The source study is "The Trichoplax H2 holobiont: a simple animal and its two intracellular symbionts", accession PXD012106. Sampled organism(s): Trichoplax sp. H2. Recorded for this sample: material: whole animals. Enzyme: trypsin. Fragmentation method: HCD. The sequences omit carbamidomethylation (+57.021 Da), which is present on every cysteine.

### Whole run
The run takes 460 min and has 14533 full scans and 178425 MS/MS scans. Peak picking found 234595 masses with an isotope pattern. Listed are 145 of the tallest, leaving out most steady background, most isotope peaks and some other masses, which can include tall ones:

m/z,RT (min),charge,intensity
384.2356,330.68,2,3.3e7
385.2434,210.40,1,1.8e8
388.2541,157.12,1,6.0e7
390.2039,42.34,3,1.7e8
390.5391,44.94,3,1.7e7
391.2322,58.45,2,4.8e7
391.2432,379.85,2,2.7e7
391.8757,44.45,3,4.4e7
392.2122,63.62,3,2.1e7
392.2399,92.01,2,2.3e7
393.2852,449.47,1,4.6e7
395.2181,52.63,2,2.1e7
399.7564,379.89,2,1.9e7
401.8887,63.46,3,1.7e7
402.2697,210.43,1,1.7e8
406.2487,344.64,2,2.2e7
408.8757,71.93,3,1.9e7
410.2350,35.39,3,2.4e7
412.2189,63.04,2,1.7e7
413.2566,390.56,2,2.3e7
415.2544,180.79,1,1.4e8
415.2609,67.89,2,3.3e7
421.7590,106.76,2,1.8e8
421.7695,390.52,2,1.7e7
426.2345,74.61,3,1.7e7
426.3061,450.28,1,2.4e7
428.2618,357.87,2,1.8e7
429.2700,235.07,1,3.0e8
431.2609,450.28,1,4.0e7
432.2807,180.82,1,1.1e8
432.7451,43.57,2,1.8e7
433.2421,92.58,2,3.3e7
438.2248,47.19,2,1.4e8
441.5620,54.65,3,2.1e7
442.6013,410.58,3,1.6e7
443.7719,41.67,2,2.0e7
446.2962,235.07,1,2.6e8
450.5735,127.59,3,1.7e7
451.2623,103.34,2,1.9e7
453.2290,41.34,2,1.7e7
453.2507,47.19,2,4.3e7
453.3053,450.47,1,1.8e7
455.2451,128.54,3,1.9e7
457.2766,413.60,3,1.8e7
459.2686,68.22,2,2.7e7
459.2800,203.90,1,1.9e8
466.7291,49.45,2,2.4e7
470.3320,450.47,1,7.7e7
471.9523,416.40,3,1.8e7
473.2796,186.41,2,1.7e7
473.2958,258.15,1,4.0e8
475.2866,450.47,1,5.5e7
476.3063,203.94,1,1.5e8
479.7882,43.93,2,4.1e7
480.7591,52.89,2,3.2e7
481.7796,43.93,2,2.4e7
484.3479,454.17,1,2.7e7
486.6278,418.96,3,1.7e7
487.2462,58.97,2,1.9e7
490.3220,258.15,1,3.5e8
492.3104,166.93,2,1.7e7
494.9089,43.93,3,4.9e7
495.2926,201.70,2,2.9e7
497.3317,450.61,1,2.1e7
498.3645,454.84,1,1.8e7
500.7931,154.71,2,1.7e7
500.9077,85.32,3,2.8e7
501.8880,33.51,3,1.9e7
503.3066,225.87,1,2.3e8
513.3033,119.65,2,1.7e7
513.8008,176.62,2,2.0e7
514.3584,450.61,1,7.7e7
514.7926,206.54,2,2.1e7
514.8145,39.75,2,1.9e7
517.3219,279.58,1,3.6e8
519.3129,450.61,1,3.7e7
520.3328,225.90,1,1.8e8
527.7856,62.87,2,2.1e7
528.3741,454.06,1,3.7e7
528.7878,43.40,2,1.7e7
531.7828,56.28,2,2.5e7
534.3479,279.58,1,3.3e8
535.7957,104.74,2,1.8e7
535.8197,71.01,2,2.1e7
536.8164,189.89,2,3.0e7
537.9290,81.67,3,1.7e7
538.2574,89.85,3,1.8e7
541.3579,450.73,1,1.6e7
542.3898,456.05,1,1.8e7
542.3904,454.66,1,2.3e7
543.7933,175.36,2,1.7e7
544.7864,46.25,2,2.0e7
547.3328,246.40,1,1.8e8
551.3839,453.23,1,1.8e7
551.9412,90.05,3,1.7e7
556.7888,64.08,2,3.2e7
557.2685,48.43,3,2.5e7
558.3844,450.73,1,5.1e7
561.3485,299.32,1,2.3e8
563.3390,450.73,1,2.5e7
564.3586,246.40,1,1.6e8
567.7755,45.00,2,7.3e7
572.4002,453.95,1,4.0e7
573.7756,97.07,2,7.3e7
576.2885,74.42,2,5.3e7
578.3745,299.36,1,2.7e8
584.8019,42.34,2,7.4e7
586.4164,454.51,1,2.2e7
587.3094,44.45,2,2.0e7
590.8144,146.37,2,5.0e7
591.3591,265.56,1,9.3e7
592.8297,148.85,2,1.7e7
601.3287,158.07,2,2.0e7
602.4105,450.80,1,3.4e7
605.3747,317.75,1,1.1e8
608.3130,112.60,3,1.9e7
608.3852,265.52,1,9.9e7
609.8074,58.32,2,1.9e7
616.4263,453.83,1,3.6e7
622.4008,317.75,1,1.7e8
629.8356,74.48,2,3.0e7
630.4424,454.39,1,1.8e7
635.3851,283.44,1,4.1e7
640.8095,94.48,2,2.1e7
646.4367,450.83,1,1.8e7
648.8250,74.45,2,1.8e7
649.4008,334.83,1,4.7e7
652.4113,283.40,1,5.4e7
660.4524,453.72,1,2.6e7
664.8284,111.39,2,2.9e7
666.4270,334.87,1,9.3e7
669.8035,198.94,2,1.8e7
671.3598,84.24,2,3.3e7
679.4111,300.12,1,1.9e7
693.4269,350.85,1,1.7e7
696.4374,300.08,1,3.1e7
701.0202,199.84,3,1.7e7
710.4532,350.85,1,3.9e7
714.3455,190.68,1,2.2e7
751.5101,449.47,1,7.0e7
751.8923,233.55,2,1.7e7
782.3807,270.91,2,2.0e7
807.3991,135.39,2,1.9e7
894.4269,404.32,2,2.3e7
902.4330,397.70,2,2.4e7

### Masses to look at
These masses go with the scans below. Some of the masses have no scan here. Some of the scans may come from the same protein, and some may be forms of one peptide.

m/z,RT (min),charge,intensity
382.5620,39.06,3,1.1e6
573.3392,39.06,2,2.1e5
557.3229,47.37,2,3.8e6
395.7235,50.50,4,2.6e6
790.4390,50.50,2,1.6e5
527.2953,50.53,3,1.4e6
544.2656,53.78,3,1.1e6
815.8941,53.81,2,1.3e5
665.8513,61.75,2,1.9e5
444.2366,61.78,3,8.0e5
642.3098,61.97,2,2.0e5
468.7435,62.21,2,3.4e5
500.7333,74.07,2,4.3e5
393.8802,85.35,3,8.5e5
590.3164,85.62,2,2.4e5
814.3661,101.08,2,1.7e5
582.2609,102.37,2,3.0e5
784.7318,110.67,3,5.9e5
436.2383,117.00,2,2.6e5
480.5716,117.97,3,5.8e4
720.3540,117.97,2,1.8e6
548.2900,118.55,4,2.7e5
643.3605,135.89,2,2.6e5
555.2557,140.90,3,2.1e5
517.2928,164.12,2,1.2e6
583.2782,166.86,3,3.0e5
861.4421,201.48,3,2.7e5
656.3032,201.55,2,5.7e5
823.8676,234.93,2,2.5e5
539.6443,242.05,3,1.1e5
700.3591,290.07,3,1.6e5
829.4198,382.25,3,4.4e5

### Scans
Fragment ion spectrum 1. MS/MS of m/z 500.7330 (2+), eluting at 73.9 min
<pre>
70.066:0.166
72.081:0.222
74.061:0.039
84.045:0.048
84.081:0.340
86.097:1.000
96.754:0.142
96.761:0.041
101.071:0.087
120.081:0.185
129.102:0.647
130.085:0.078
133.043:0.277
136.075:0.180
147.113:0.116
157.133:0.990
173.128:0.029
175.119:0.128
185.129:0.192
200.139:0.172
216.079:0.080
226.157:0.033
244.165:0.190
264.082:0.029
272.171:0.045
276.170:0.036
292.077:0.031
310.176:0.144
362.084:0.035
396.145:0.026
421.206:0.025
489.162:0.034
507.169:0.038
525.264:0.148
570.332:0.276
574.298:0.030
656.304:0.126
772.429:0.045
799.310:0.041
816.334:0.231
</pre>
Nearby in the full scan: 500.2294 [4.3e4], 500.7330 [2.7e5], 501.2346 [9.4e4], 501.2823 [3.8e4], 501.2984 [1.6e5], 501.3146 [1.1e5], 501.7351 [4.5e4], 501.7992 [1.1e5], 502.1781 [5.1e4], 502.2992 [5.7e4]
Putative peptide: AICMSQYK
Confidence in the match: 0.99
Other contenders: nothing close
Protein: Choline/carnitine acyltransferase domain-containing protein (TRIADDRAFT_21352, B3RPE6, Trichoplax adhaerens)
Matched peaks: y1 = 147.113; y2 = 310.176; y4 = 525.264; y5 = 656.304; y6 = 816.334; b2 = 185.129; y1-H2O = 129.102; y1-NH3 = 130.085; y3-NH3 = 421.206; y6-NH3 = 799.310; a2 = 157.133; CM-CO internal = 264.082; CM internal = 292.077; CMSQ internal = 507.169; imm. Q-NH3 = 84.045; imm. K-NH3 = 84.081; imm. L/I = 86.097; imm. Q = 101.071; imm. C(cam) = 133.043; imm. Y = 136.075

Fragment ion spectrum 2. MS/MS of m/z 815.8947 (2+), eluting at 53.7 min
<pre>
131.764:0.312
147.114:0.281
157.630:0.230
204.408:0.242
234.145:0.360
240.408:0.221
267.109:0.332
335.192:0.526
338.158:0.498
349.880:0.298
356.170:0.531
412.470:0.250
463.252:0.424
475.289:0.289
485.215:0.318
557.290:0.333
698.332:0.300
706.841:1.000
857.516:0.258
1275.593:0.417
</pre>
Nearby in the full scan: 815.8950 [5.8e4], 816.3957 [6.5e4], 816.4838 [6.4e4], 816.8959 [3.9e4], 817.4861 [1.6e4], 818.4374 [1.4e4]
Putative peptide: AFHEQDQQALQTSK
Confidence in the match: 0.99
Other contenders: nothing close
Protein: ADF-H domain-containing protein (TRIADDRAFT_31115, B3S8G4, Trichoplax adhaerens)
Matched peaks: y1 = 147.114; y2 = 234.145; y3 = 335.192; y4 = 463.252; y12^2+ = 706.841; b3 = 356.170; b4 = 485.215; y12-NH3^2+ = 698.332; b3-H2O = 338.158; HE internal = 267.109

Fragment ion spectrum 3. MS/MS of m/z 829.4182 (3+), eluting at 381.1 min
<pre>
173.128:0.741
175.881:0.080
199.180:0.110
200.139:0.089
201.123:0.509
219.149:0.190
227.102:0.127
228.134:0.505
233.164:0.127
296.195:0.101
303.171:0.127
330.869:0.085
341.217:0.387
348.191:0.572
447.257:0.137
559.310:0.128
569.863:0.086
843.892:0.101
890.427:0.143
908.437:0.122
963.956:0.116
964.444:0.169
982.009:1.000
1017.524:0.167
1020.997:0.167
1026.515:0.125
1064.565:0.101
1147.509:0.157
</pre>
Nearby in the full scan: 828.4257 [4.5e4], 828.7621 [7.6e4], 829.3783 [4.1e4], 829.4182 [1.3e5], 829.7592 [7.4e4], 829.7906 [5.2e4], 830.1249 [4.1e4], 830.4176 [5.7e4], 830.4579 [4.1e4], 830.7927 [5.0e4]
Putative peptide: SLFVLAIESHELGAETDDGNQIK
Confidence in the match: 0.90
Other contenders: nothing close
Protein: Choline/carnitine acyltransferase domain-containing protein (TRIADDRAFT_21352, B3RPE6, Trichoplax adhaerens)
Matched peaks: y5 = 559.310; y8 = 890.427; y11 = 1147.509; y18^2+ = 963.956; b2 = 201.123; b3 = 348.191; b4 = 447.257; a2 = 173.128

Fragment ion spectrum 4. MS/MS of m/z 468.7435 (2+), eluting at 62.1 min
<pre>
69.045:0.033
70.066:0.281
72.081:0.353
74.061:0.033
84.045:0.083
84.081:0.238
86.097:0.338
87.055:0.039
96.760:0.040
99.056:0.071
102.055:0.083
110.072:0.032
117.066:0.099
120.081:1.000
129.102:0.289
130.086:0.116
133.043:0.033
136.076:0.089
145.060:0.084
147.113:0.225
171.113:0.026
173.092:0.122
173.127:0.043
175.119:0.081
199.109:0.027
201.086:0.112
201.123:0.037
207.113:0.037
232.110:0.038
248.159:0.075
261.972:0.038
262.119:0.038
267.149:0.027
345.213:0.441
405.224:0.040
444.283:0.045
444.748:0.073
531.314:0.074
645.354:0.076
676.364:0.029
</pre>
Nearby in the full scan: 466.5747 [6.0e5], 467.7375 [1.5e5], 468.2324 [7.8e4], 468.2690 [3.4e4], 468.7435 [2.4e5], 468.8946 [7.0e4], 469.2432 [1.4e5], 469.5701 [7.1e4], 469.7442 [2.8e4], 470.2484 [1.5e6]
Putative peptide: GSFNSVPTK
Confidence in the match: 0.99
Other contenders: nothing close
Protein: thiopurine S-methyltransferase (TRIADDRAFT_60799, B3S8Z6, Trichoplax adhaerens)
Matched peaks: y1 = 147.113; y2 = 248.159; y3 = 345.213; y4 = 444.283; y5 = 531.314; y6 = 645.354; b2 = 145.060; y1-H2O = 129.102; y1-NH3 = 130.086; a2 = 117.066; PT-CO internal = 171.113; PT internal = 199.109; FN internal = 262.119; imm. P = 70.066; imm. V = 72.081; imm. T = 74.061; imm. K-NH3 = 84.081; imm. N = 87.055; imm. F = 120.081

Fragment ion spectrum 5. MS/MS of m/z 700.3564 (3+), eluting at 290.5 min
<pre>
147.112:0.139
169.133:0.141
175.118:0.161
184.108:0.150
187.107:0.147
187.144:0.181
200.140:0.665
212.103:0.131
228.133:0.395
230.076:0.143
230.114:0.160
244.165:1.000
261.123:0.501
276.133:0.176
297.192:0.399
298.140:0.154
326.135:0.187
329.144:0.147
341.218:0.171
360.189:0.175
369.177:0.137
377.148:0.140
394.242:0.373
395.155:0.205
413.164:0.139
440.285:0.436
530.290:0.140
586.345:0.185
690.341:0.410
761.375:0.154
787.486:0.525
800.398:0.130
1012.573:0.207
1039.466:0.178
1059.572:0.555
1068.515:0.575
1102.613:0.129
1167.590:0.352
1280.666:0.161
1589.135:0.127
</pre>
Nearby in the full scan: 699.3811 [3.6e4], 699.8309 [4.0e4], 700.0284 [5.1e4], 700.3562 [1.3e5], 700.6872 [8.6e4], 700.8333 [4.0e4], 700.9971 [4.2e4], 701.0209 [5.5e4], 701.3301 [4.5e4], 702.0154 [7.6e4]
Putative peptide: [Acetyl]-AETSFQYQDSLPHLPVPK
Confidence in the match: 0.90
Other contenders: nothing close
Protein: Choline/carnitine acyltransferase domain-containing protein (TRIADDRAFT_21352, B3RPE6, Trichoplax adhaerens)
Matched peaks: y1 = 147.112; y2 = 244.165; y4 = 440.285; y7 = 787.486; y7^2+ = 394.242; y10 = 1102.613; b3-H2O = 326.135; b4-H2O = 413.164

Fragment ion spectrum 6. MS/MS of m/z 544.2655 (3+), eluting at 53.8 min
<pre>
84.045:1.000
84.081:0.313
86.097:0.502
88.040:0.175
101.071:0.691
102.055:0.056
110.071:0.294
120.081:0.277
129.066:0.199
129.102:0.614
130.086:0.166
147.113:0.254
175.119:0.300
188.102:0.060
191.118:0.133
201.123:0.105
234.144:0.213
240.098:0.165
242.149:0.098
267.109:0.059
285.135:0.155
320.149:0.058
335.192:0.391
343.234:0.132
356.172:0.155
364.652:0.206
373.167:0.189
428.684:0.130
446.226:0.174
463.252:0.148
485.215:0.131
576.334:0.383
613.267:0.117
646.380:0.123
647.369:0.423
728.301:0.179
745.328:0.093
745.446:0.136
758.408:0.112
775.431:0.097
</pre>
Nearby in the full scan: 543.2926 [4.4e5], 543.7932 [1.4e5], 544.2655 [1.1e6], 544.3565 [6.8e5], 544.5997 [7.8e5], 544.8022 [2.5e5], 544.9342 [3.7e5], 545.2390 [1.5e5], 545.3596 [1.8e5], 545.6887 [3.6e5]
The same neutral mass as scan 2, in a different charge state and at about the same time. Recurring here: scan 2's b3, b4, y1, y2, y3 and y4.
Putative peptide: AFHEQDQQALQTSK
Confidence in the match: 0.99
Other contenders: nothing close
Protein: ADF-H domain-containing protein (TRIADDRAFT_31115, B3S8G4, Trichoplax adhaerens)
Matched peaks: y1 = 147.113; y2 = 234.144; y3 = 335.192; y4 = 463.252; y5 = 576.334; y6 = 647.369; y7 = 775.431; b3 = 356.172; b4 = 485.215; b5 = 613.267; b6 = 728.301; b6^2+ = 364.652; b7^2+ = 428.684; y1-H2O = 129.102; y1-NH3 = 130.086; y4-NH3 = 446.226; y7-NH3 = 758.408; a2 = 191.118; LQ internal = 242.149; HE internal = 267.109; FH internal = 285.135; imm. E-H2O = 84.045; imm. K-NH3 = 84.081; imm. L/I = 86.097; imm. D = 88.040; imm. Q = 101.071; imm. E = 102.055; imm. H = 110.071; imm. F = 120.081

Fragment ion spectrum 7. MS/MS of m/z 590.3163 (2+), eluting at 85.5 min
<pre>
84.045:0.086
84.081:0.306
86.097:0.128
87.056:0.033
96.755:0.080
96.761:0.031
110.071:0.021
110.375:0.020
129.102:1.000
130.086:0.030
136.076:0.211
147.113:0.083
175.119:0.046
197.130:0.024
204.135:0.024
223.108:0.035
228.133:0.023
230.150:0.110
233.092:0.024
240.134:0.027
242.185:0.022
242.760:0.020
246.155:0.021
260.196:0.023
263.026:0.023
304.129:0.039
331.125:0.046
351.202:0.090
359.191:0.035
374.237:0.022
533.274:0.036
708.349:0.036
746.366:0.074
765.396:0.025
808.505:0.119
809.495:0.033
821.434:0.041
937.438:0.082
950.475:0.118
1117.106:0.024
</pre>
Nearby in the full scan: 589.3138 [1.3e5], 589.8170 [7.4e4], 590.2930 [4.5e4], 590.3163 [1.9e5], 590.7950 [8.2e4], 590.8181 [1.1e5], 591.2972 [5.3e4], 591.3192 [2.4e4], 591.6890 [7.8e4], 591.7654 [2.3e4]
Putative peptide: TKEIVEEFGK
Confidence in the match: 0.99
Other contenders: nothing close
Protein: Choline/carnitine acyltransferase domain-containing protein (TRIADDRAFT_21352, B3RPE6, Trichoplax adhaerens)
Matched peaks: y1 = 147.113; y2 = 204.135; y3 = 351.202; y6 = 708.349; y7 = 821.434; y8 = 950.475; b2 = 230.150; b3 = 359.191; y1-H2O = 129.102; y1-NH3 = 130.086; imm. E-H2O = 84.045; imm. K-NH3 = 84.081; imm. L/I = 86.097

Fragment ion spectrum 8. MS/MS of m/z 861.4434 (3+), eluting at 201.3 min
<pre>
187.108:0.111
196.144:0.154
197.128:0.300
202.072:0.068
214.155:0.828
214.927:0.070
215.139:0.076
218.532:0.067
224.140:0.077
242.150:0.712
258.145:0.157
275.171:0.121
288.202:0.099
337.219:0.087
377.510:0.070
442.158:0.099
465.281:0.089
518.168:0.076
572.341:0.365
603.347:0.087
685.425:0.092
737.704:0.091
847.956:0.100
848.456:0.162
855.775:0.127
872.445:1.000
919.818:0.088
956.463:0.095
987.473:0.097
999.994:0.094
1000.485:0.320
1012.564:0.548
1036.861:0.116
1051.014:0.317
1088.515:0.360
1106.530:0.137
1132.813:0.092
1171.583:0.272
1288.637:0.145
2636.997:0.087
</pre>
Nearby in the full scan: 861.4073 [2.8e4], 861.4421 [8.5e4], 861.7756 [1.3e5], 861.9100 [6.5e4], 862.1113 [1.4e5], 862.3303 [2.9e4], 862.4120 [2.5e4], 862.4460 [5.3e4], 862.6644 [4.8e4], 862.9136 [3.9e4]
Putative peptide: QIIQTSGCPDNDLKPTELPSIQK
Confidence in the match: 0.90
Other contenders: nothing close
Protein: Choline/carnitine acyltransferase domain-containing protein (TRIADDRAFT_21352, B3RPE6, Trichoplax adhaerens)
Matched peaks: y2 = 275.171; y5 = 572.341; y6 = 685.425; y9 = 1012.564; y15^2+ = 847.956; y18^2+ = 999.994; b2 = 242.150; y2-NH3 = 258.145; b2-H2O = 224.140; b3-H2O = 337.219; b4-H2O = 465.281; a2 = 214.155; parent-NH3^3+ = 855.775; PDND internal = 442.158; y15^2+ iso1 = 848.456

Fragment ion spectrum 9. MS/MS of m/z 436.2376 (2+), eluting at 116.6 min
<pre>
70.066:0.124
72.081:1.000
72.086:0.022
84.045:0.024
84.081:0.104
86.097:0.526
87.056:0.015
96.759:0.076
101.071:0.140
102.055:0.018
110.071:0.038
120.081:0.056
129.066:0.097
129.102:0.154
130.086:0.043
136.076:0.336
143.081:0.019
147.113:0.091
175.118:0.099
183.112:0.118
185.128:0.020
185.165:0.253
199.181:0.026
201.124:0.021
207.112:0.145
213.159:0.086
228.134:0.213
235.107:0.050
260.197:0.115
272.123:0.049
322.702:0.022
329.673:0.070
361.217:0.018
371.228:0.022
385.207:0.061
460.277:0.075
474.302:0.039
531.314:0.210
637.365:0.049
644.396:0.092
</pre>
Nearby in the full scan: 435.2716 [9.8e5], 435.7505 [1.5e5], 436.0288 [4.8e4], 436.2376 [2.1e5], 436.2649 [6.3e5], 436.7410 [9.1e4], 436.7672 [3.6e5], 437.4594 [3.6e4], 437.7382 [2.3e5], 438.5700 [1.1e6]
Putative peptide: YAYLSVR
Confidence in the match: 0.50
Other contenders: anything else 0.50
Protein: Choline/carnitine acyltransferase domain-containing protein (TRIADDRAFT_21352, B3RPE6, Trichoplax adhaerens), if the peptide is right
Matched peaks: y1 = 175.118; y3 = 361.217; y4 = 474.302; y5 = 637.365; b2 = 235.107; a2 = 207.112; LS-H2O internal = 183.112; LS internal = 201.124; imm. V = 72.081; imm. L/I = 86.097; imm. Y = 136.076

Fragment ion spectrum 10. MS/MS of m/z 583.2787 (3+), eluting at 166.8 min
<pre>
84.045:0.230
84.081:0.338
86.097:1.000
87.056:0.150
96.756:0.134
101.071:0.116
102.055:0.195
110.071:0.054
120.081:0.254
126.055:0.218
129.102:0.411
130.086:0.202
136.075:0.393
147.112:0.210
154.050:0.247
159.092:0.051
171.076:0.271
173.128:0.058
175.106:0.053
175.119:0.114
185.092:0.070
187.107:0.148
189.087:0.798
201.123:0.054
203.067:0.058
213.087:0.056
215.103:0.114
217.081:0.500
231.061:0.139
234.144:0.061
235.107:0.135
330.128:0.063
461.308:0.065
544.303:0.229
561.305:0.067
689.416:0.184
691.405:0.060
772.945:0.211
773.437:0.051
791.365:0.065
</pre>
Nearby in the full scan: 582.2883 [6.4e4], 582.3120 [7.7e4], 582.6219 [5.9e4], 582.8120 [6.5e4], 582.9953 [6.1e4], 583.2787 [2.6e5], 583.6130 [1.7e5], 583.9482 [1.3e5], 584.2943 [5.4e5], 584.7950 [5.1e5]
Putative peptide: SEDDVDPDSVIDKVSK
Confidence in the match: 0.90
Other contenders: nothing close
Protein: ADF-H domain-containing protein (TRIADDRAFT_31115, B3S8G4, Trichoplax adhaerens)
Matched peaks: y1 = 147.112; y2 = 234.144; y4 = 461.308; y6 = 689.416; y10^2+ = 544.303; b2 = 217.081; y1-H2O = 129.102; y1-NH3 = 130.086; a2 = 189.087; DP-CO internal = 185.092; SV internal = 187.107; DS internal = 203.067; DP internal = 213.087; DV internal = 215.103; DD internal = 231.061; DDV internal = 330.128; imm. E-H2O = 84.045; imm. K-NH3 = 84.081; imm. L/I = 86.097; imm. E = 102.055

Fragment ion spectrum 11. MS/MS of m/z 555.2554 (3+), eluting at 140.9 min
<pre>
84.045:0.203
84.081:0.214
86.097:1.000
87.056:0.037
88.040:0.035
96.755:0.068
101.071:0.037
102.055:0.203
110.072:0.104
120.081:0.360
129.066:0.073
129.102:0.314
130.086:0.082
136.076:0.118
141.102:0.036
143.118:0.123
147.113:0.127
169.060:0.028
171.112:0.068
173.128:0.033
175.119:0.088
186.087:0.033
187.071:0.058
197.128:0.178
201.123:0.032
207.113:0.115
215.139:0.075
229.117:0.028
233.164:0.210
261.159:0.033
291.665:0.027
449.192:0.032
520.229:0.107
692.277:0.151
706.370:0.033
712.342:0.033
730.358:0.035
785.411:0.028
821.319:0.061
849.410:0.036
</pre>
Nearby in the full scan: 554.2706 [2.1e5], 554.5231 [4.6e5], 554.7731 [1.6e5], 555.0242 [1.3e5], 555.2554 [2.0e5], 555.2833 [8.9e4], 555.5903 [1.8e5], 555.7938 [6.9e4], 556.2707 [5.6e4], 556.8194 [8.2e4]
Putative peptide: QLLTGCGIEGDACNR
Confidence in the match: 0.90
Other contenders: nothing close
Protein: Choline/carnitine acyltransferase domain-containing protein (TRIADDRAFT_21352, B3RPE6, Trichoplax adhaerens)
Matched peaks: y1 = 175.119; y3 = 449.192; y4 = 520.229; y6 = 692.277; y7 = 821.319; b7 = 730.358; b7-H2O = 712.342; a1 = 101.071; imm. E-H2O = 84.045; imm. L/I = 86.097; imm. N = 87.056; imm. D = 88.040; imm. E = 102.055

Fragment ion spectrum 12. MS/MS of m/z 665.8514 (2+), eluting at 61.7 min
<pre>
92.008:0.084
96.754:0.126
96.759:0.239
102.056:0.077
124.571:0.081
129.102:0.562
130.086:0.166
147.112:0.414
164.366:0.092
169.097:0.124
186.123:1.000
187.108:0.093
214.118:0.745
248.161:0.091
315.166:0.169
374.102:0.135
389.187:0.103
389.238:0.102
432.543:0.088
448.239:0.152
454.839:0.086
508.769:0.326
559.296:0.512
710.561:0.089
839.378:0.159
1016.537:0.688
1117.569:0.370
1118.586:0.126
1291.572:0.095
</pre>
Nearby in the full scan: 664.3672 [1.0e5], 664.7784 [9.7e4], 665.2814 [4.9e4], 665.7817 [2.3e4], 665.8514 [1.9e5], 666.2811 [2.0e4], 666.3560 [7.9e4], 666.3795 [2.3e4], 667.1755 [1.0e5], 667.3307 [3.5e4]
Putative peptide: NVTPSLRDEATK
Confidence in the match: 0.90
Other contenders: nothing close
Protein: ADF-H domain-containing protein (TRIADDRAFT_31115, B3S8G4, Trichoplax adhaerens)
Matched peaks: y1 = 147.112; y2 = 248.161; y4 = 448.239; y9 = 1016.537; y9^2+ = 508.769; y10 = 1117.569; y10^2+ = 559.296; b2 = 214.118; b3 = 315.166; y1-H2O = 129.102; y1-NH3 = 130.086; a2 = 186.123; imm. E = 102.056

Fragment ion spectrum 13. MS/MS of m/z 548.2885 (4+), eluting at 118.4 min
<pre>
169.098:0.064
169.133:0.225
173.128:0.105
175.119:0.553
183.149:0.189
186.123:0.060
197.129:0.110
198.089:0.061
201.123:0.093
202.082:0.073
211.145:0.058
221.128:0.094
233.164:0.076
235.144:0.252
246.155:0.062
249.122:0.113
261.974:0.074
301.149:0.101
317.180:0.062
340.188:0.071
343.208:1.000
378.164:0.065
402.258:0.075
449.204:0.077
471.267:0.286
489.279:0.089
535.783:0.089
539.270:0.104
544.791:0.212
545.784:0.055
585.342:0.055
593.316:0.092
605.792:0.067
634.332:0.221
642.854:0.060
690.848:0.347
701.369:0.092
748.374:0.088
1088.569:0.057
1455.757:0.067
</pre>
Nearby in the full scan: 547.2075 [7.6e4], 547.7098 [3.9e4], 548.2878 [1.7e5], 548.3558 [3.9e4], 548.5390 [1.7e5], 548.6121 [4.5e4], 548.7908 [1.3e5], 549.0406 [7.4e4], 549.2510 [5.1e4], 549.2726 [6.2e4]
Putative peptide: ESHKPVAPIEPVGTNYQPAR
Confidence in the match: 0.90
Other contenders: nothing close
Protein: ADF-H domain-containing protein (TRIADDRAFT_31115, B3S8G4, Trichoplax adhaerens)
Matched peaks: y1 = 175.119; y2 = 246.155; y3 = 343.208; y4 = 471.267; y5 = 634.332; y6 = 748.374; b10 = 1088.569; b10^2+ = 544.791; b11^2+ = 593.316; b12^2+ = 642.854; b10-H2O^2+ = 535.783; AP internal = 169.098; PV-CO internal = 169.133; PI-CO internal = 183.149; PV internal = 197.129; PI internal = 211.145; PIE internal = 340.188

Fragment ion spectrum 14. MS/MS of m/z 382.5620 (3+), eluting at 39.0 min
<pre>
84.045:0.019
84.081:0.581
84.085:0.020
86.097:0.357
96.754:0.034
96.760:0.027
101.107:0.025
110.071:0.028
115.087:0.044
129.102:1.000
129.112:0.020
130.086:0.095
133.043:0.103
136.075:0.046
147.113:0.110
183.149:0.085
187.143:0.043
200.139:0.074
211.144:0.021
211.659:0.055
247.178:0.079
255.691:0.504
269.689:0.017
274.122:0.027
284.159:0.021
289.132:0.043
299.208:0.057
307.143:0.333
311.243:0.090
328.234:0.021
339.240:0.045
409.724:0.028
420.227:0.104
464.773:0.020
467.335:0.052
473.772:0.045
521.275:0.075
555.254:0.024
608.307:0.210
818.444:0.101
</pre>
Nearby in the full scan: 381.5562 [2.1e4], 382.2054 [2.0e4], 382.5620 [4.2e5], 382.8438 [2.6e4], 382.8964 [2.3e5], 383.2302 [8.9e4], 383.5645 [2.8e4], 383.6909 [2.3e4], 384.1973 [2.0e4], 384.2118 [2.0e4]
Putative peptide: AKKPISTICK
Confidence in the match: 0.99
Other contenders: nothing close
Protein: Choline/carnitine acyltransferase domain-containing protein (TRIADDRAFT_21352, B3RPE6, Trichoplax adhaerens)
Matched peaks: y1 = 147.113; y2 = 307.143; y3 = 420.227; y4 = 521.275; y5 = 608.307; y7 = 818.444; y7^2+ = 409.724; y8^2+ = 473.772; b2 = 200.139; b3 = 328.234; b5^2+ = 269.689; y1-H2O = 129.102; y1-NH3 = 130.086; y2-H2O = 289.132; KPI internal = 339.240; KKPI internal = 467.335; imm. K-NH3 = 84.081; imm. L/I = 86.097; imm. K = 101.107; imm. C(cam) = 133.043

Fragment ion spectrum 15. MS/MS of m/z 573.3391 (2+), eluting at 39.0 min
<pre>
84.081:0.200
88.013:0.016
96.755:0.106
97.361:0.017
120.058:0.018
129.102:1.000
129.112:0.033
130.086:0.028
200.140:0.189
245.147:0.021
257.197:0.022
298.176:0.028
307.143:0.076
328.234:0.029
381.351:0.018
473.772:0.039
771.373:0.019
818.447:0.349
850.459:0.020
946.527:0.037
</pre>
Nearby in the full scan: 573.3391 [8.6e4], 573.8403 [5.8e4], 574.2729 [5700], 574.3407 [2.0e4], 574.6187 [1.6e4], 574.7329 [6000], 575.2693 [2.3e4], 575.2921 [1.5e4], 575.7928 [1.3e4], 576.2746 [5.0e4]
Same neutral mass as scan 14, in a different charge state and at about the same time. The peaks in common include that scan's b2, b3, y2, y7 and y8^2+.
Putative peptide: AKKPISTICK
Confidence in the match: 0.90
Other contenders: nothing close
Protein: Choline/carnitine acyltransferase domain-containing protein (TRIADDRAFT_21352, B3RPE6, Trichoplax adhaerens)
Matched peaks: y2 = 307.143; y7 = 818.447; y8 = 946.527; y8^2+ = 473.772; b2 = 200.140; b3 = 328.234; y1-H2O = 129.102; y1-NH3 = 130.086; PIS internal = 298.176; imm. K-NH3 = 84.081

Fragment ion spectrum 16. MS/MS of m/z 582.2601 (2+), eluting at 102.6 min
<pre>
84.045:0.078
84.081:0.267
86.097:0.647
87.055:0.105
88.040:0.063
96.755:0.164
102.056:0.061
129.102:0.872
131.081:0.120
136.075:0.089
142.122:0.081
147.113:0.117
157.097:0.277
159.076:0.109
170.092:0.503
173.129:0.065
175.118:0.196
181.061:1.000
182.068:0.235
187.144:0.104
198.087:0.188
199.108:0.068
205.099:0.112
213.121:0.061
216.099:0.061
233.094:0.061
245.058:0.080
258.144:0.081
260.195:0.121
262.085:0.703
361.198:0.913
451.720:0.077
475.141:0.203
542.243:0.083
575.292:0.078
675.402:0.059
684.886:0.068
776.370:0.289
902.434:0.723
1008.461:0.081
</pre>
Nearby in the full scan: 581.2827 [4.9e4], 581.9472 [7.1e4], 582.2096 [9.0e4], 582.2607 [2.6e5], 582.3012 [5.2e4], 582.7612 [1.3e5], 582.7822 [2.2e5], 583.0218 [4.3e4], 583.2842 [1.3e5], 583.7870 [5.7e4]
Putative peptide: TCPNHNQHR
Confidence in the match: 0.85
Other contenders: anything else 0.15
Protein: NFU1 iron-sulfur cluster scaffold homolog, mitochondrial (TRIADDRAFT_55734, B3RVQ2, Trichoplax adhaerens)
Matched peaks: y1 = 175.118; y7 = 902.434; y7^2+ = 451.720; b2 = 262.085; imm. Q-NH3 = 84.045; imm. N = 87.055

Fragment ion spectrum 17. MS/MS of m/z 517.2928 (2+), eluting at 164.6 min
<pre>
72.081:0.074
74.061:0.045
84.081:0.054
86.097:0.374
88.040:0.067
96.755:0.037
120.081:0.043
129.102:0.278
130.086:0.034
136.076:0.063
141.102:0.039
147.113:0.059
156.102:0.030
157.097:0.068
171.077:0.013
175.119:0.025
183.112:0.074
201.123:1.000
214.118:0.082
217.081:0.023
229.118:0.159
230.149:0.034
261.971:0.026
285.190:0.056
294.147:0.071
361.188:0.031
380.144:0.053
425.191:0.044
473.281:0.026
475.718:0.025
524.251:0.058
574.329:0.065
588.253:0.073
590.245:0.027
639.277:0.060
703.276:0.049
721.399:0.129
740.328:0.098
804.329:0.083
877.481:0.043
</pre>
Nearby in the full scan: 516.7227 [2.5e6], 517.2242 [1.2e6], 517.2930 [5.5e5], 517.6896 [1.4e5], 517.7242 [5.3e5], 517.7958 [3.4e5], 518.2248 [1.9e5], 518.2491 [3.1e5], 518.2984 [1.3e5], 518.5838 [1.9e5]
Putative peptide: GVGVFTAINR
Confidence in the match: 0.99
Other contenders: nothing close
Protein: Choline/carnitine acyltransferase domain-containing protein (TRIADDRAFT_21352, B3RPE6, Trichoplax adhaerens)
Matched peaks: y1 = 175.119; y4 = 473.281; y5 = 574.329; y6 = 721.399; y8 = 877.481; b2 = 157.097; b3 = 214.118; a2 = 129.102; imm. V = 72.081; imm. T = 74.061; imm. L/I = 86.097; imm. F = 120.081
Probable second peptide in the scan: DLTDYMM[Oxidation]K, charge 2, m/z 516.72; its peaks: y1 = 147.113; b2 = 229.118; y2 = 294.147; y3 = 425.191; y4 = 588.253; y5 = 703.276; y6 = 804.329

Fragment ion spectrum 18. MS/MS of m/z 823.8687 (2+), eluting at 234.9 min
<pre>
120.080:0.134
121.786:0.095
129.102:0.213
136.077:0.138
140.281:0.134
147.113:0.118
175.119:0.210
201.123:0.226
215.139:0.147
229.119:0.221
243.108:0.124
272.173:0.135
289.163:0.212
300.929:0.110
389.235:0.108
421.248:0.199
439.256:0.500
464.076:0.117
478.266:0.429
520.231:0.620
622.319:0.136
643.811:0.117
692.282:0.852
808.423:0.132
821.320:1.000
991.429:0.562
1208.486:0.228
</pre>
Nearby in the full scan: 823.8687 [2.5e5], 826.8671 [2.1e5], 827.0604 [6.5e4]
Relative to scan 11, the neutral mass is about 17.02 Da lighter. The peaks in common include that scan's y1, y4, y6 and y7.
Putative peptide: [Gln->pyro-Glu]-QLLTGCGIEGDACNR
Confidence in the match: 0.99
Other contenders: nothing close
Protein: Choline/carnitine acyltransferase domain-containing protein (TRIADDRAFT_21352, B3RPE6, Trichoplax adhaerens)
Matched peaks: y1 = 175.119; y2 = 289.163; y4 = 520.231; y6 = 692.282; y7 = 821.320; y9 = 991.429; y11 = 1208.486; b4 = 439.256; b4-H2O = 421.248; b5-H2O = 478.266; LT internal = 215.139

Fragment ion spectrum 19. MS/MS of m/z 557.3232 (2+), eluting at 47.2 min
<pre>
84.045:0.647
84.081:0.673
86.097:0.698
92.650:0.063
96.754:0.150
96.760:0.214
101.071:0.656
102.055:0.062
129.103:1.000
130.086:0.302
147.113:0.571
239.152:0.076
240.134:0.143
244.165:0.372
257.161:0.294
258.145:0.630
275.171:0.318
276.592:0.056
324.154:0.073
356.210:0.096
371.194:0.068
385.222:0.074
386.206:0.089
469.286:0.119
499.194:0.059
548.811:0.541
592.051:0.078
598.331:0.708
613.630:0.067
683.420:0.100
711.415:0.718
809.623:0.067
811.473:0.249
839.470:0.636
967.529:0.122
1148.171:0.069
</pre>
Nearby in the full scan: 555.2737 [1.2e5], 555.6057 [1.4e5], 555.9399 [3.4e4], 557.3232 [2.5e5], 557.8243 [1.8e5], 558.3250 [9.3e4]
Putative peptide: RALQELQQK
Confidence in the match: 0.98
Other contenders: nothing close
Protein: 40S ribosomal protein S25 (TRIADDRAFT_35174, B3RIJ0, Trichoplax adhaerens)
Matched peaks: y1 = 147.113; y2 = 275.171; b4 = 469.286; b5 = 598.331; b6 = 711.415; b6^2+ = 356.210; b7 = 839.470; b8 = 967.529; y1-H2O = 129.103; y1-NH3 = 130.086; y2-H2O = 257.161; y2-NH3 = 258.145; y3-H2O = 385.222; y3-NH3 = 386.206; a6 = 683.420; a7 = 811.473; parent-NH3^2+ = 548.811; LQE internal = 371.194; imm. E-H2O = 84.045; imm. K-NH3 = 84.081; imm. L/I = 86.097; imm. Q = 101.071; imm. E = 102.055

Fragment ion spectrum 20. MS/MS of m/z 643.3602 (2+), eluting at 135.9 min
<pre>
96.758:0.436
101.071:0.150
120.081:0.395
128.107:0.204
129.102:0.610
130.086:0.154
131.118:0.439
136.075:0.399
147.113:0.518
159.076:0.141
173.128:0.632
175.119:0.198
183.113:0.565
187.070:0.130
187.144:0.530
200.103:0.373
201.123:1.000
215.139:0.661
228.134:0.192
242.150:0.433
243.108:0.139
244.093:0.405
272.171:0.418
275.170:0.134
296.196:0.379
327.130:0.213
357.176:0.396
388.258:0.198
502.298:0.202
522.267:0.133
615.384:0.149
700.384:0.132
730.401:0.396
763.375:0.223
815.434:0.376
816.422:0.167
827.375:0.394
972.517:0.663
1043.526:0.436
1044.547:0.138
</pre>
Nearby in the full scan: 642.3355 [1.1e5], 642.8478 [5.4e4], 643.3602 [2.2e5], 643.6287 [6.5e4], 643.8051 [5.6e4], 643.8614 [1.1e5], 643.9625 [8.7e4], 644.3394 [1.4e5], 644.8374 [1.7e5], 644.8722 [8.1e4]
Putative peptide: VTLNQDINIQK
Confidence in the match: 0.99
Other contenders: nothing close
Protein: ADF-H domain-containing protein (TRIADDRAFT_31115, B3S8G4, Trichoplax adhaerens)
Matched peaks: y1 = 147.113; y2 = 275.170; y3 = 388.258; y4 = 502.298; y5 = 615.384; y6 = 730.401; y8 = 972.517; b2 = 201.123; y1-H2O = 129.102; y1-NH3 = 130.086; b2-H2O = 183.113; b3-H2O = 296.196; a2 = 173.128; QDI internal = 357.176; imm. Q = 101.071

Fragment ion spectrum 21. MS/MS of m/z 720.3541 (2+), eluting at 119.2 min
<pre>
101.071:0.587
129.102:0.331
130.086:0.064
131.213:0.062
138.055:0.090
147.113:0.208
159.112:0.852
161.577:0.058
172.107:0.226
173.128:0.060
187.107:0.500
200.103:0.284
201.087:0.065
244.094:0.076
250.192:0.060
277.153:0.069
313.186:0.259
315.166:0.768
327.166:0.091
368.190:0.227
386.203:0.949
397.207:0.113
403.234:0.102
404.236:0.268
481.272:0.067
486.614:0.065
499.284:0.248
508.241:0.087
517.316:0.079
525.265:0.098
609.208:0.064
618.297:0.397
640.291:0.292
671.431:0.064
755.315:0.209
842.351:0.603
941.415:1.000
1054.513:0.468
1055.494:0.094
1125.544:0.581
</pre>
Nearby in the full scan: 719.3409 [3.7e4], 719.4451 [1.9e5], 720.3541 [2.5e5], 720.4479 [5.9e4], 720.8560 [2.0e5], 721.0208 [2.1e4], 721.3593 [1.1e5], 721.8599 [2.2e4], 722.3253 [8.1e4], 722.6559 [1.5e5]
Putative peptide: SVQAIVSDDQYSK
Confidence in the match: 0.99
Other contenders: nothing close
Protein: Choline/carnitine acyltransferase domain-containing protein (TRIADDRAFT_21352, B3RPE6, Trichoplax adhaerens)
Matched peaks: y1 = 147.113; y3 = 397.207; y4 = 525.265; y5 = 640.291; y6 = 755.315; y7 = 842.351; y8 = 941.415; y10 = 1125.544; b2 = 187.107; b3 = 315.166; b4 = 386.203; b5 = 499.284; y1-H2O = 129.102; y1-NH3 = 130.086; y4-NH3 = 508.241; y11-H2O^2+ = 618.297; b4-H2O = 368.190; b5-H2O = 481.272; a2 = 159.112; QA-CO internal = 172.107; QA internal = 200.103; DQ internal = 244.094; QAI internal = 313.186; imm. Q = 101.071

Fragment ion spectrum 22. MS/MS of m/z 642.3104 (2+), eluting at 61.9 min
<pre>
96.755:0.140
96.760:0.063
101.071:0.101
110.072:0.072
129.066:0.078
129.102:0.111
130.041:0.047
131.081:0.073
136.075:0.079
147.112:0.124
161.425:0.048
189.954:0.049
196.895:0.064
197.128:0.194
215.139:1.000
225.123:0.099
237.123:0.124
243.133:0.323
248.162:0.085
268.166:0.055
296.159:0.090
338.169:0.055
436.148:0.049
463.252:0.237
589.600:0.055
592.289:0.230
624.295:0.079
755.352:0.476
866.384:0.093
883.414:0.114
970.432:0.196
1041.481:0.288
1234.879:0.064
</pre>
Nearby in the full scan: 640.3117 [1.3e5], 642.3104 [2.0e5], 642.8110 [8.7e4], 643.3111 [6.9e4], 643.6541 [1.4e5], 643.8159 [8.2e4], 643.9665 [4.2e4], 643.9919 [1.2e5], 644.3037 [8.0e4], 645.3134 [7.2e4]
Putative peptide: EIASQYESGATK
Confidence in the match: 0.99
Other contenders: nothing close
Protein: Choline/carnitine acyltransferase domain-containing protein (TRIADDRAFT_21352, B3RPE6, Trichoplax adhaerens)
Matched peaks: y1 = 147.112; y2 = 248.162; y5 = 463.252; y6 = 592.289; y7 = 755.352; y8 = 883.414; y9 = 970.432; y10 = 1041.481; b2 = 243.133; y1-H2O = 129.102; y8-NH3 = 866.384; b2-H2O = 225.123; b3-H2O = 296.159; a2 = 215.139; GA internal = 129.066; imm. Q = 101.071; imm. Y = 136.075

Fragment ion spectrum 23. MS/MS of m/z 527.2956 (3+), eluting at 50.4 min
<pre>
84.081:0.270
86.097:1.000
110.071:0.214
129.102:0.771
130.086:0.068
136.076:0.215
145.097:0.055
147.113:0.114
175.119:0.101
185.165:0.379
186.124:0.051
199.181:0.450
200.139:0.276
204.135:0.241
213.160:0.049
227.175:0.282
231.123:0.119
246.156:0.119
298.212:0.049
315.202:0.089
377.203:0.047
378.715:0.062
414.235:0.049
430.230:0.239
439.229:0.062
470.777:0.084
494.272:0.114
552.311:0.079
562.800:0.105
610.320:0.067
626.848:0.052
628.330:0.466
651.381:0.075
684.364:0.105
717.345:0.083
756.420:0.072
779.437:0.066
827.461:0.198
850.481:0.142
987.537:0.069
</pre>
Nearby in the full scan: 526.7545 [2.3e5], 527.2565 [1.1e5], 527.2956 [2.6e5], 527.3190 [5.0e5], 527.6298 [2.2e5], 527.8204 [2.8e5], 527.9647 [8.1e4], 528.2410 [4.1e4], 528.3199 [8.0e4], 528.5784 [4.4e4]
Putative peptide: VIDKHHAQVIYTR
Confidence in the match: 0.99
Other contenders: nothing close
Protein: 40S ribosomal protein S25 (TRIADDRAFT_35174, B3RIJ0, Trichoplax adhaerens)
Matched peaks: y1 = 175.119; y3 = 439.229; y4 = 552.311; y5 = 651.381; y6 = 779.437; y7 = 850.481; y8 = 987.537; y8^2+ = 494.272; y9^2+ = 562.800; y10^2+ = 626.848; y11^2+ = 684.364; b2 = 213.160; a2 = 185.165; imm. K-NH3 = 84.081; imm. L/I = 86.097; imm. H = 110.071; imm. Y = 136.076
Probable second peptide in the scan: LLAKPTPEGK, charge 2, m/z 527.32; its peaks: y1 = 147.113; y2 = 204.135; b2 = 227.175; b3 = 298.212; y4 = 430.230; y6 = 628.330; y7 = 756.420; y8 = 827.461

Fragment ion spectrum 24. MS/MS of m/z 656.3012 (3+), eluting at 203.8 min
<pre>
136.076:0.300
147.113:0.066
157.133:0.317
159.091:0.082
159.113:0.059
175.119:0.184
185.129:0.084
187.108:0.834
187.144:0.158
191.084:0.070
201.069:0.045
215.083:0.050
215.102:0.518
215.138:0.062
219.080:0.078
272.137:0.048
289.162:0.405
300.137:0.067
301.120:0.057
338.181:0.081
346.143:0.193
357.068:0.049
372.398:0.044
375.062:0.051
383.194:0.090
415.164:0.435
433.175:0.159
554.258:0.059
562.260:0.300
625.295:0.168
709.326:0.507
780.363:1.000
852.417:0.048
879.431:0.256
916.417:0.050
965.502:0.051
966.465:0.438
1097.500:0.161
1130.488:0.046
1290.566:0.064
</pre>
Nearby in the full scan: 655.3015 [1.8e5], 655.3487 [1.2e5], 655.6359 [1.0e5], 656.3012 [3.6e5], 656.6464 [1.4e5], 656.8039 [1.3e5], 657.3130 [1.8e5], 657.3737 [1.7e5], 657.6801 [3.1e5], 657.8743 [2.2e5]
Putative peptide: no peptide assigned

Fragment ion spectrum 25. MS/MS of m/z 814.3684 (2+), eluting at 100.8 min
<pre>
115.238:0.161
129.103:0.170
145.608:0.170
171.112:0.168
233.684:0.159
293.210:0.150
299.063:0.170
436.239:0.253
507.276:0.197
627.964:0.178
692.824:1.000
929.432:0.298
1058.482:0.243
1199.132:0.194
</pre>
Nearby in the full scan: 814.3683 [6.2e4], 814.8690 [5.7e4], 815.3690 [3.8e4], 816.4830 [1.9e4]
Putative peptide: AGDPTQEYCVATTSK
Confidence in the match: 0.90
Other contenders: nothing close
Protein: ZZ-type domain-containing protein (TRIADDRAFT_27823, B3S1D5, Trichoplax adhaerens)
Matched peaks: y4 = 436.239; y5 = 507.276; y8 = 929.432; y9 = 1058.482; y12^2+ = 692.824; y1-H2O = 129.103; VA internal = 171.112

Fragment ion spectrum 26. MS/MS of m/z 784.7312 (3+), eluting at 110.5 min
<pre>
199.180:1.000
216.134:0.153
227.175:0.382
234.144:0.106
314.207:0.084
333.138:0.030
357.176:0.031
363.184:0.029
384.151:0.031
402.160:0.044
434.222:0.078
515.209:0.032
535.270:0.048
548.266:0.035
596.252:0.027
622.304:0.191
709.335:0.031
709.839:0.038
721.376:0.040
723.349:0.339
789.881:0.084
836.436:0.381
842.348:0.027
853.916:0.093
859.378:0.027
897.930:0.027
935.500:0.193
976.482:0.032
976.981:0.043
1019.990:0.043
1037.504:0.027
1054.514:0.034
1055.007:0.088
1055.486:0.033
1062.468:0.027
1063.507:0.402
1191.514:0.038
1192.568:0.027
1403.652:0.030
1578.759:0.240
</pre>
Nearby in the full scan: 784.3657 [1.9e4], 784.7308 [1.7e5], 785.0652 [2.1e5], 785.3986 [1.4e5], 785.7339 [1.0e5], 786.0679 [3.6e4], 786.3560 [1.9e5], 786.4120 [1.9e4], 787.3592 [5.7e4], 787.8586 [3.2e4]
Putative peptide: LISSSASKPSSDQEVITSTAESK
Confidence in the match: 0.99
Other contenders: nothing close
Protein: ADF-H domain-containing protein (TRIADDRAFT_31115, B3S8G4, Trichoplax adhaerens)
Matched peaks: y2 = 234.144; y3 = 363.184; y4 = 434.222; y5 = 535.270; y6 = 622.304; y7 = 723.349; y8 = 836.436; y9 = 935.500; y15 = 1578.759; y15^2+ = 789.881; y16^2+ = 853.916; y19^2+ = 976.482; y20^2+ = 1019.990; y21^2+ = 1063.507; b2 = 227.175; b3 = 314.207; b14^2+ = 709.335; y2-H2O = 216.134; a2 = 199.180; SSSA internal = 333.138; QEV internal = 357.176; PSSDQ internal = 515.209; b14^2+ iso1 = 709.839; y19^2+ iso1 = 976.981

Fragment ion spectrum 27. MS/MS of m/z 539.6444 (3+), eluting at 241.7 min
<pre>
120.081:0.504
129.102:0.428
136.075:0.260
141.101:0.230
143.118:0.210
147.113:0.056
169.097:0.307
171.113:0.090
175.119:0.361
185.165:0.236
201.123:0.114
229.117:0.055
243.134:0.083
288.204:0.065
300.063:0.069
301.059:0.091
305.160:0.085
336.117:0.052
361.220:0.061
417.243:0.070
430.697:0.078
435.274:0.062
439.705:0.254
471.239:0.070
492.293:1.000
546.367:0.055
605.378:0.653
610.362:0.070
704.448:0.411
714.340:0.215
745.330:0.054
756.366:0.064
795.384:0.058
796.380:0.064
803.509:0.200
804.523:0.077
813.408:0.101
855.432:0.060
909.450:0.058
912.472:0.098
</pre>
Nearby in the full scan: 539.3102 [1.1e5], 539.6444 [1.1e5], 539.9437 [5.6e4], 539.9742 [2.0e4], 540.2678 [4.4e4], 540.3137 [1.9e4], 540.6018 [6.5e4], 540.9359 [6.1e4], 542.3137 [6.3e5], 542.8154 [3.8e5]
Putative peptide: unassigned

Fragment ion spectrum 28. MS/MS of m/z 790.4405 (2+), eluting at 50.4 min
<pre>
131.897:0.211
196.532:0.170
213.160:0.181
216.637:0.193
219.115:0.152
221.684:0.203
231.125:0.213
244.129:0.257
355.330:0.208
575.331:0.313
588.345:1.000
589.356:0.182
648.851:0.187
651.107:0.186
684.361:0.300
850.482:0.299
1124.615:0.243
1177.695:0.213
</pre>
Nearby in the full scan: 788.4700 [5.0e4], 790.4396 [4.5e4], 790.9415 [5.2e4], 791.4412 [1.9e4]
Same neutral mass as scan 23, at another charge and at about the same time. Recurring here: that scan's b2, y7 and y11^2+.
Putative peptide: VIDKHHAQVIYTR
Confidence in the match: 0.90
Other contenders: nothing close
Protein: 40S ribosomal protein S25 (TRIADDRAFT_35174, B3RIJ0, Trichoplax adhaerens)
Matched peaks: y7 = 850.482; y9 = 1124.615; y11^2+ = 684.361; b2 = 213.160; b5-H2O = 575.331

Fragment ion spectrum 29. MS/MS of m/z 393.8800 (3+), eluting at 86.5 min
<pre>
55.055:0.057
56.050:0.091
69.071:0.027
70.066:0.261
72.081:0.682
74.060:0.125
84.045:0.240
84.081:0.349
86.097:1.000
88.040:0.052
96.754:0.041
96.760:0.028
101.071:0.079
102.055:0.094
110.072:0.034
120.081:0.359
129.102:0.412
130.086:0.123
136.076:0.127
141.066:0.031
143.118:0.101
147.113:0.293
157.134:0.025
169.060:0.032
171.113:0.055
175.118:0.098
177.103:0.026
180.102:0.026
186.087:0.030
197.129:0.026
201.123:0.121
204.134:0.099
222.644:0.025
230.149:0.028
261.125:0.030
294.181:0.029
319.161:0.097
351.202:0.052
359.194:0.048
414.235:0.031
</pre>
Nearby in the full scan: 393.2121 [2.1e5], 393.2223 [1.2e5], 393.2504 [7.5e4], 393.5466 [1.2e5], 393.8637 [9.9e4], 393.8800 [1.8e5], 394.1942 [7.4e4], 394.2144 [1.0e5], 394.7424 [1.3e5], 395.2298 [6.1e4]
Same neutral mass as scan 7, at another charge. Recurring here: that scan's b2, b3, y1, y2 and y3.
Putative peptide: TKEIVEEFGK
Confidence in the match: 0.95
Other contenders: nothing close
Protein: Choline/carnitine acyltransferase domain-containing protein (TRIADDRAFT_21352, B3RPE6, Trichoplax adhaerens)
Matched peaks: y1 = 147.113; y1^2+ = 74.060; y2 = 204.134; y3 = 351.202; b2 = 230.149; b3 = 359.194; b3^2+ = 180.102; y1-H2O = 129.102; y1-NH3 = 130.086; imm. V = 72.081; imm. E-H2O = 84.045; imm. K-NH3 = 84.081; imm. L/I = 86.097; imm. E = 102.055; imm. F = 120.081

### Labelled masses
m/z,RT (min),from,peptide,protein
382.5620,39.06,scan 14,AKKPISTICK,Choline/carnitine acyltransferase domain-containing protein (B3RPE6)
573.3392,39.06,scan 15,AKKPISTICK,Choline/carnitine acyltransferase domain-containing protein (B3RPE6)
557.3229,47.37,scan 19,RALQELQQK,40S ribosomal protein S25 (B3RIJ0)
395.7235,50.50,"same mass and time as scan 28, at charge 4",VIDKHHAQVIYTR,40S ribosomal protein S25 (B3RIJ0)
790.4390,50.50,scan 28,VIDKHHAQVIYTR,40S ribosomal protein S25 (B3RIJ0)
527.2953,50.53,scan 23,VIDKHHAQVIYTR,40S ribosomal protein S25 (B3RIJ0)
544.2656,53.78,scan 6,AFHEQDQQALQTSK,ADF-H domain-containing protein (B3S8G4)
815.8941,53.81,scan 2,AFHEQDQQALQTSK,ADF-H domain-containing protein (B3S8G4)
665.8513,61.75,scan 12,NVTPSLRDEATK,ADF-H domain-containing protein (B3S8G4)
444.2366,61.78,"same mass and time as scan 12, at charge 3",NVTPSLRDEATK,ADF-H domain-containing protein (B3S8G4)
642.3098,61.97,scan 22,EIASQYESGATK,Choline/carnitine acyltransferase domain-containing protein (B3RPE6)
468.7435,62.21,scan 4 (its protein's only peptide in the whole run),GSFNSVPTK,thiopurine S-methyltransferase (B3S8Z6) (rests on one peptide)
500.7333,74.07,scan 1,AICMSQYK,Choline/carnitine acyltransferase domain-containing protein (B3RPE6)
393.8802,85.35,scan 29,TKEIVEEFGK,Choline/carnitine acyltransferase domain-containing protein (B3RPE6)
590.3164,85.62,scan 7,TKEIVEEFGK,Choline/carnitine acyltransferase domain-containing protein (B3RPE6)
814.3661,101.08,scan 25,AGDPTQEYCVATTSK,ZZ-type domain-containing protein (B3S1D5)
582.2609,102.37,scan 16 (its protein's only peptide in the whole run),TCPNHNQHR,"NFU1 iron-sulfur cluster scaffold homolog, mitochondrial (B3RVQ2) (rests on one peptide)"
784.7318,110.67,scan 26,LISSSASKPSSDQEVITSTAESK,ADF-H domain-containing protein (B3S8G4)
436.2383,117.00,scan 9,YAYLSVR (uncertain),"Choline/carnitine acyltransferase domain-containing protein (B3RPE6), if the peptide is right"
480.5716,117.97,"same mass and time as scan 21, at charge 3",SVQAIVSDDQYSK,Choline/carnitine acyltransferase domain-containing protein (B3RPE6)
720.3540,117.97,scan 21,SVQAIVSDDQYSK,Choline/carnitine acyltransferase domain-containing protein (B3RPE6)
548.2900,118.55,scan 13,ESHKPVAPIEPVGTNYQPAR,ADF-H domain-containing protein (B3S8G4)
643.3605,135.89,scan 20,VTLNQDINIQK,ADF-H domain-containing protein (B3S8G4)
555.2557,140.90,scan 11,QLLTGCGIEGDACNR,Choline/carnitine acyltransferase domain-containing protein (B3RPE6)
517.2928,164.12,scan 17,GVGVFTAINR,Choline/carnitine acyltransferase domain-containing protein (B3RPE6)
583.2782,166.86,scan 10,SEDDVDPDSVIDKVSK,ADF-H domain-containing protein (B3S8G4)
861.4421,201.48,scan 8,QIIQTSGCPDNDLKPTELPSIQK,Choline/carnitine acyltransferase domain-containing protein (B3RPE6)
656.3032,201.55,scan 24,unlabelled,-
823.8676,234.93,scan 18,[Gln->pyro-Glu]-QLLTGCGIEGDACNR,Choline/carnitine acyltransferase domain-containing protein (B3RPE6)
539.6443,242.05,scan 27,unlabelled,-
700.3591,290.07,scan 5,[Acetyl]-AETSFQYQDSLPHLPVPK,Choline/carnitine acyltransferase domain-containing protein (B3RPE6)
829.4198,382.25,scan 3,SLFVLAIESHELGAETDDGNQIK,Choline/carnitine acyltransferase domain-containing protein (B3RPE6)

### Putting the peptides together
- Scans 1, 3, 5, 7, 8, 11, 14, 15, 17, 18, 21, 22 and 29: 10 peptides of Choline/carnitine acyltransferase domain-containing protein (TRIADDRAFT_21352, B3RPE6, Trichoplax adhaerens). These scans cover residues 2-19, 30-52, 144-151, 222-231, 257-304, 340-362 and 429-440 of its 603 residues. Scan 9 may belong here too.
- Scans 2, 6, 10, 12, 13, 20 and 26: 6 peptides of ADF-H domain-containing protein (TRIADDRAFT_31115, B3S8G4, Trichoplax adhaerens). These scans cover residues 119-134, 145-175, 248-282 and 295-308 of its 469 residues.
- Scans 19, 23 and 28: 2 peptides of 40S ribosomal protein S25 (TRIADDRAFT_35174, B3RIJ0, Trichoplax adhaerens). These scans cover residues 79-87 and 92-104 of its 109 residues.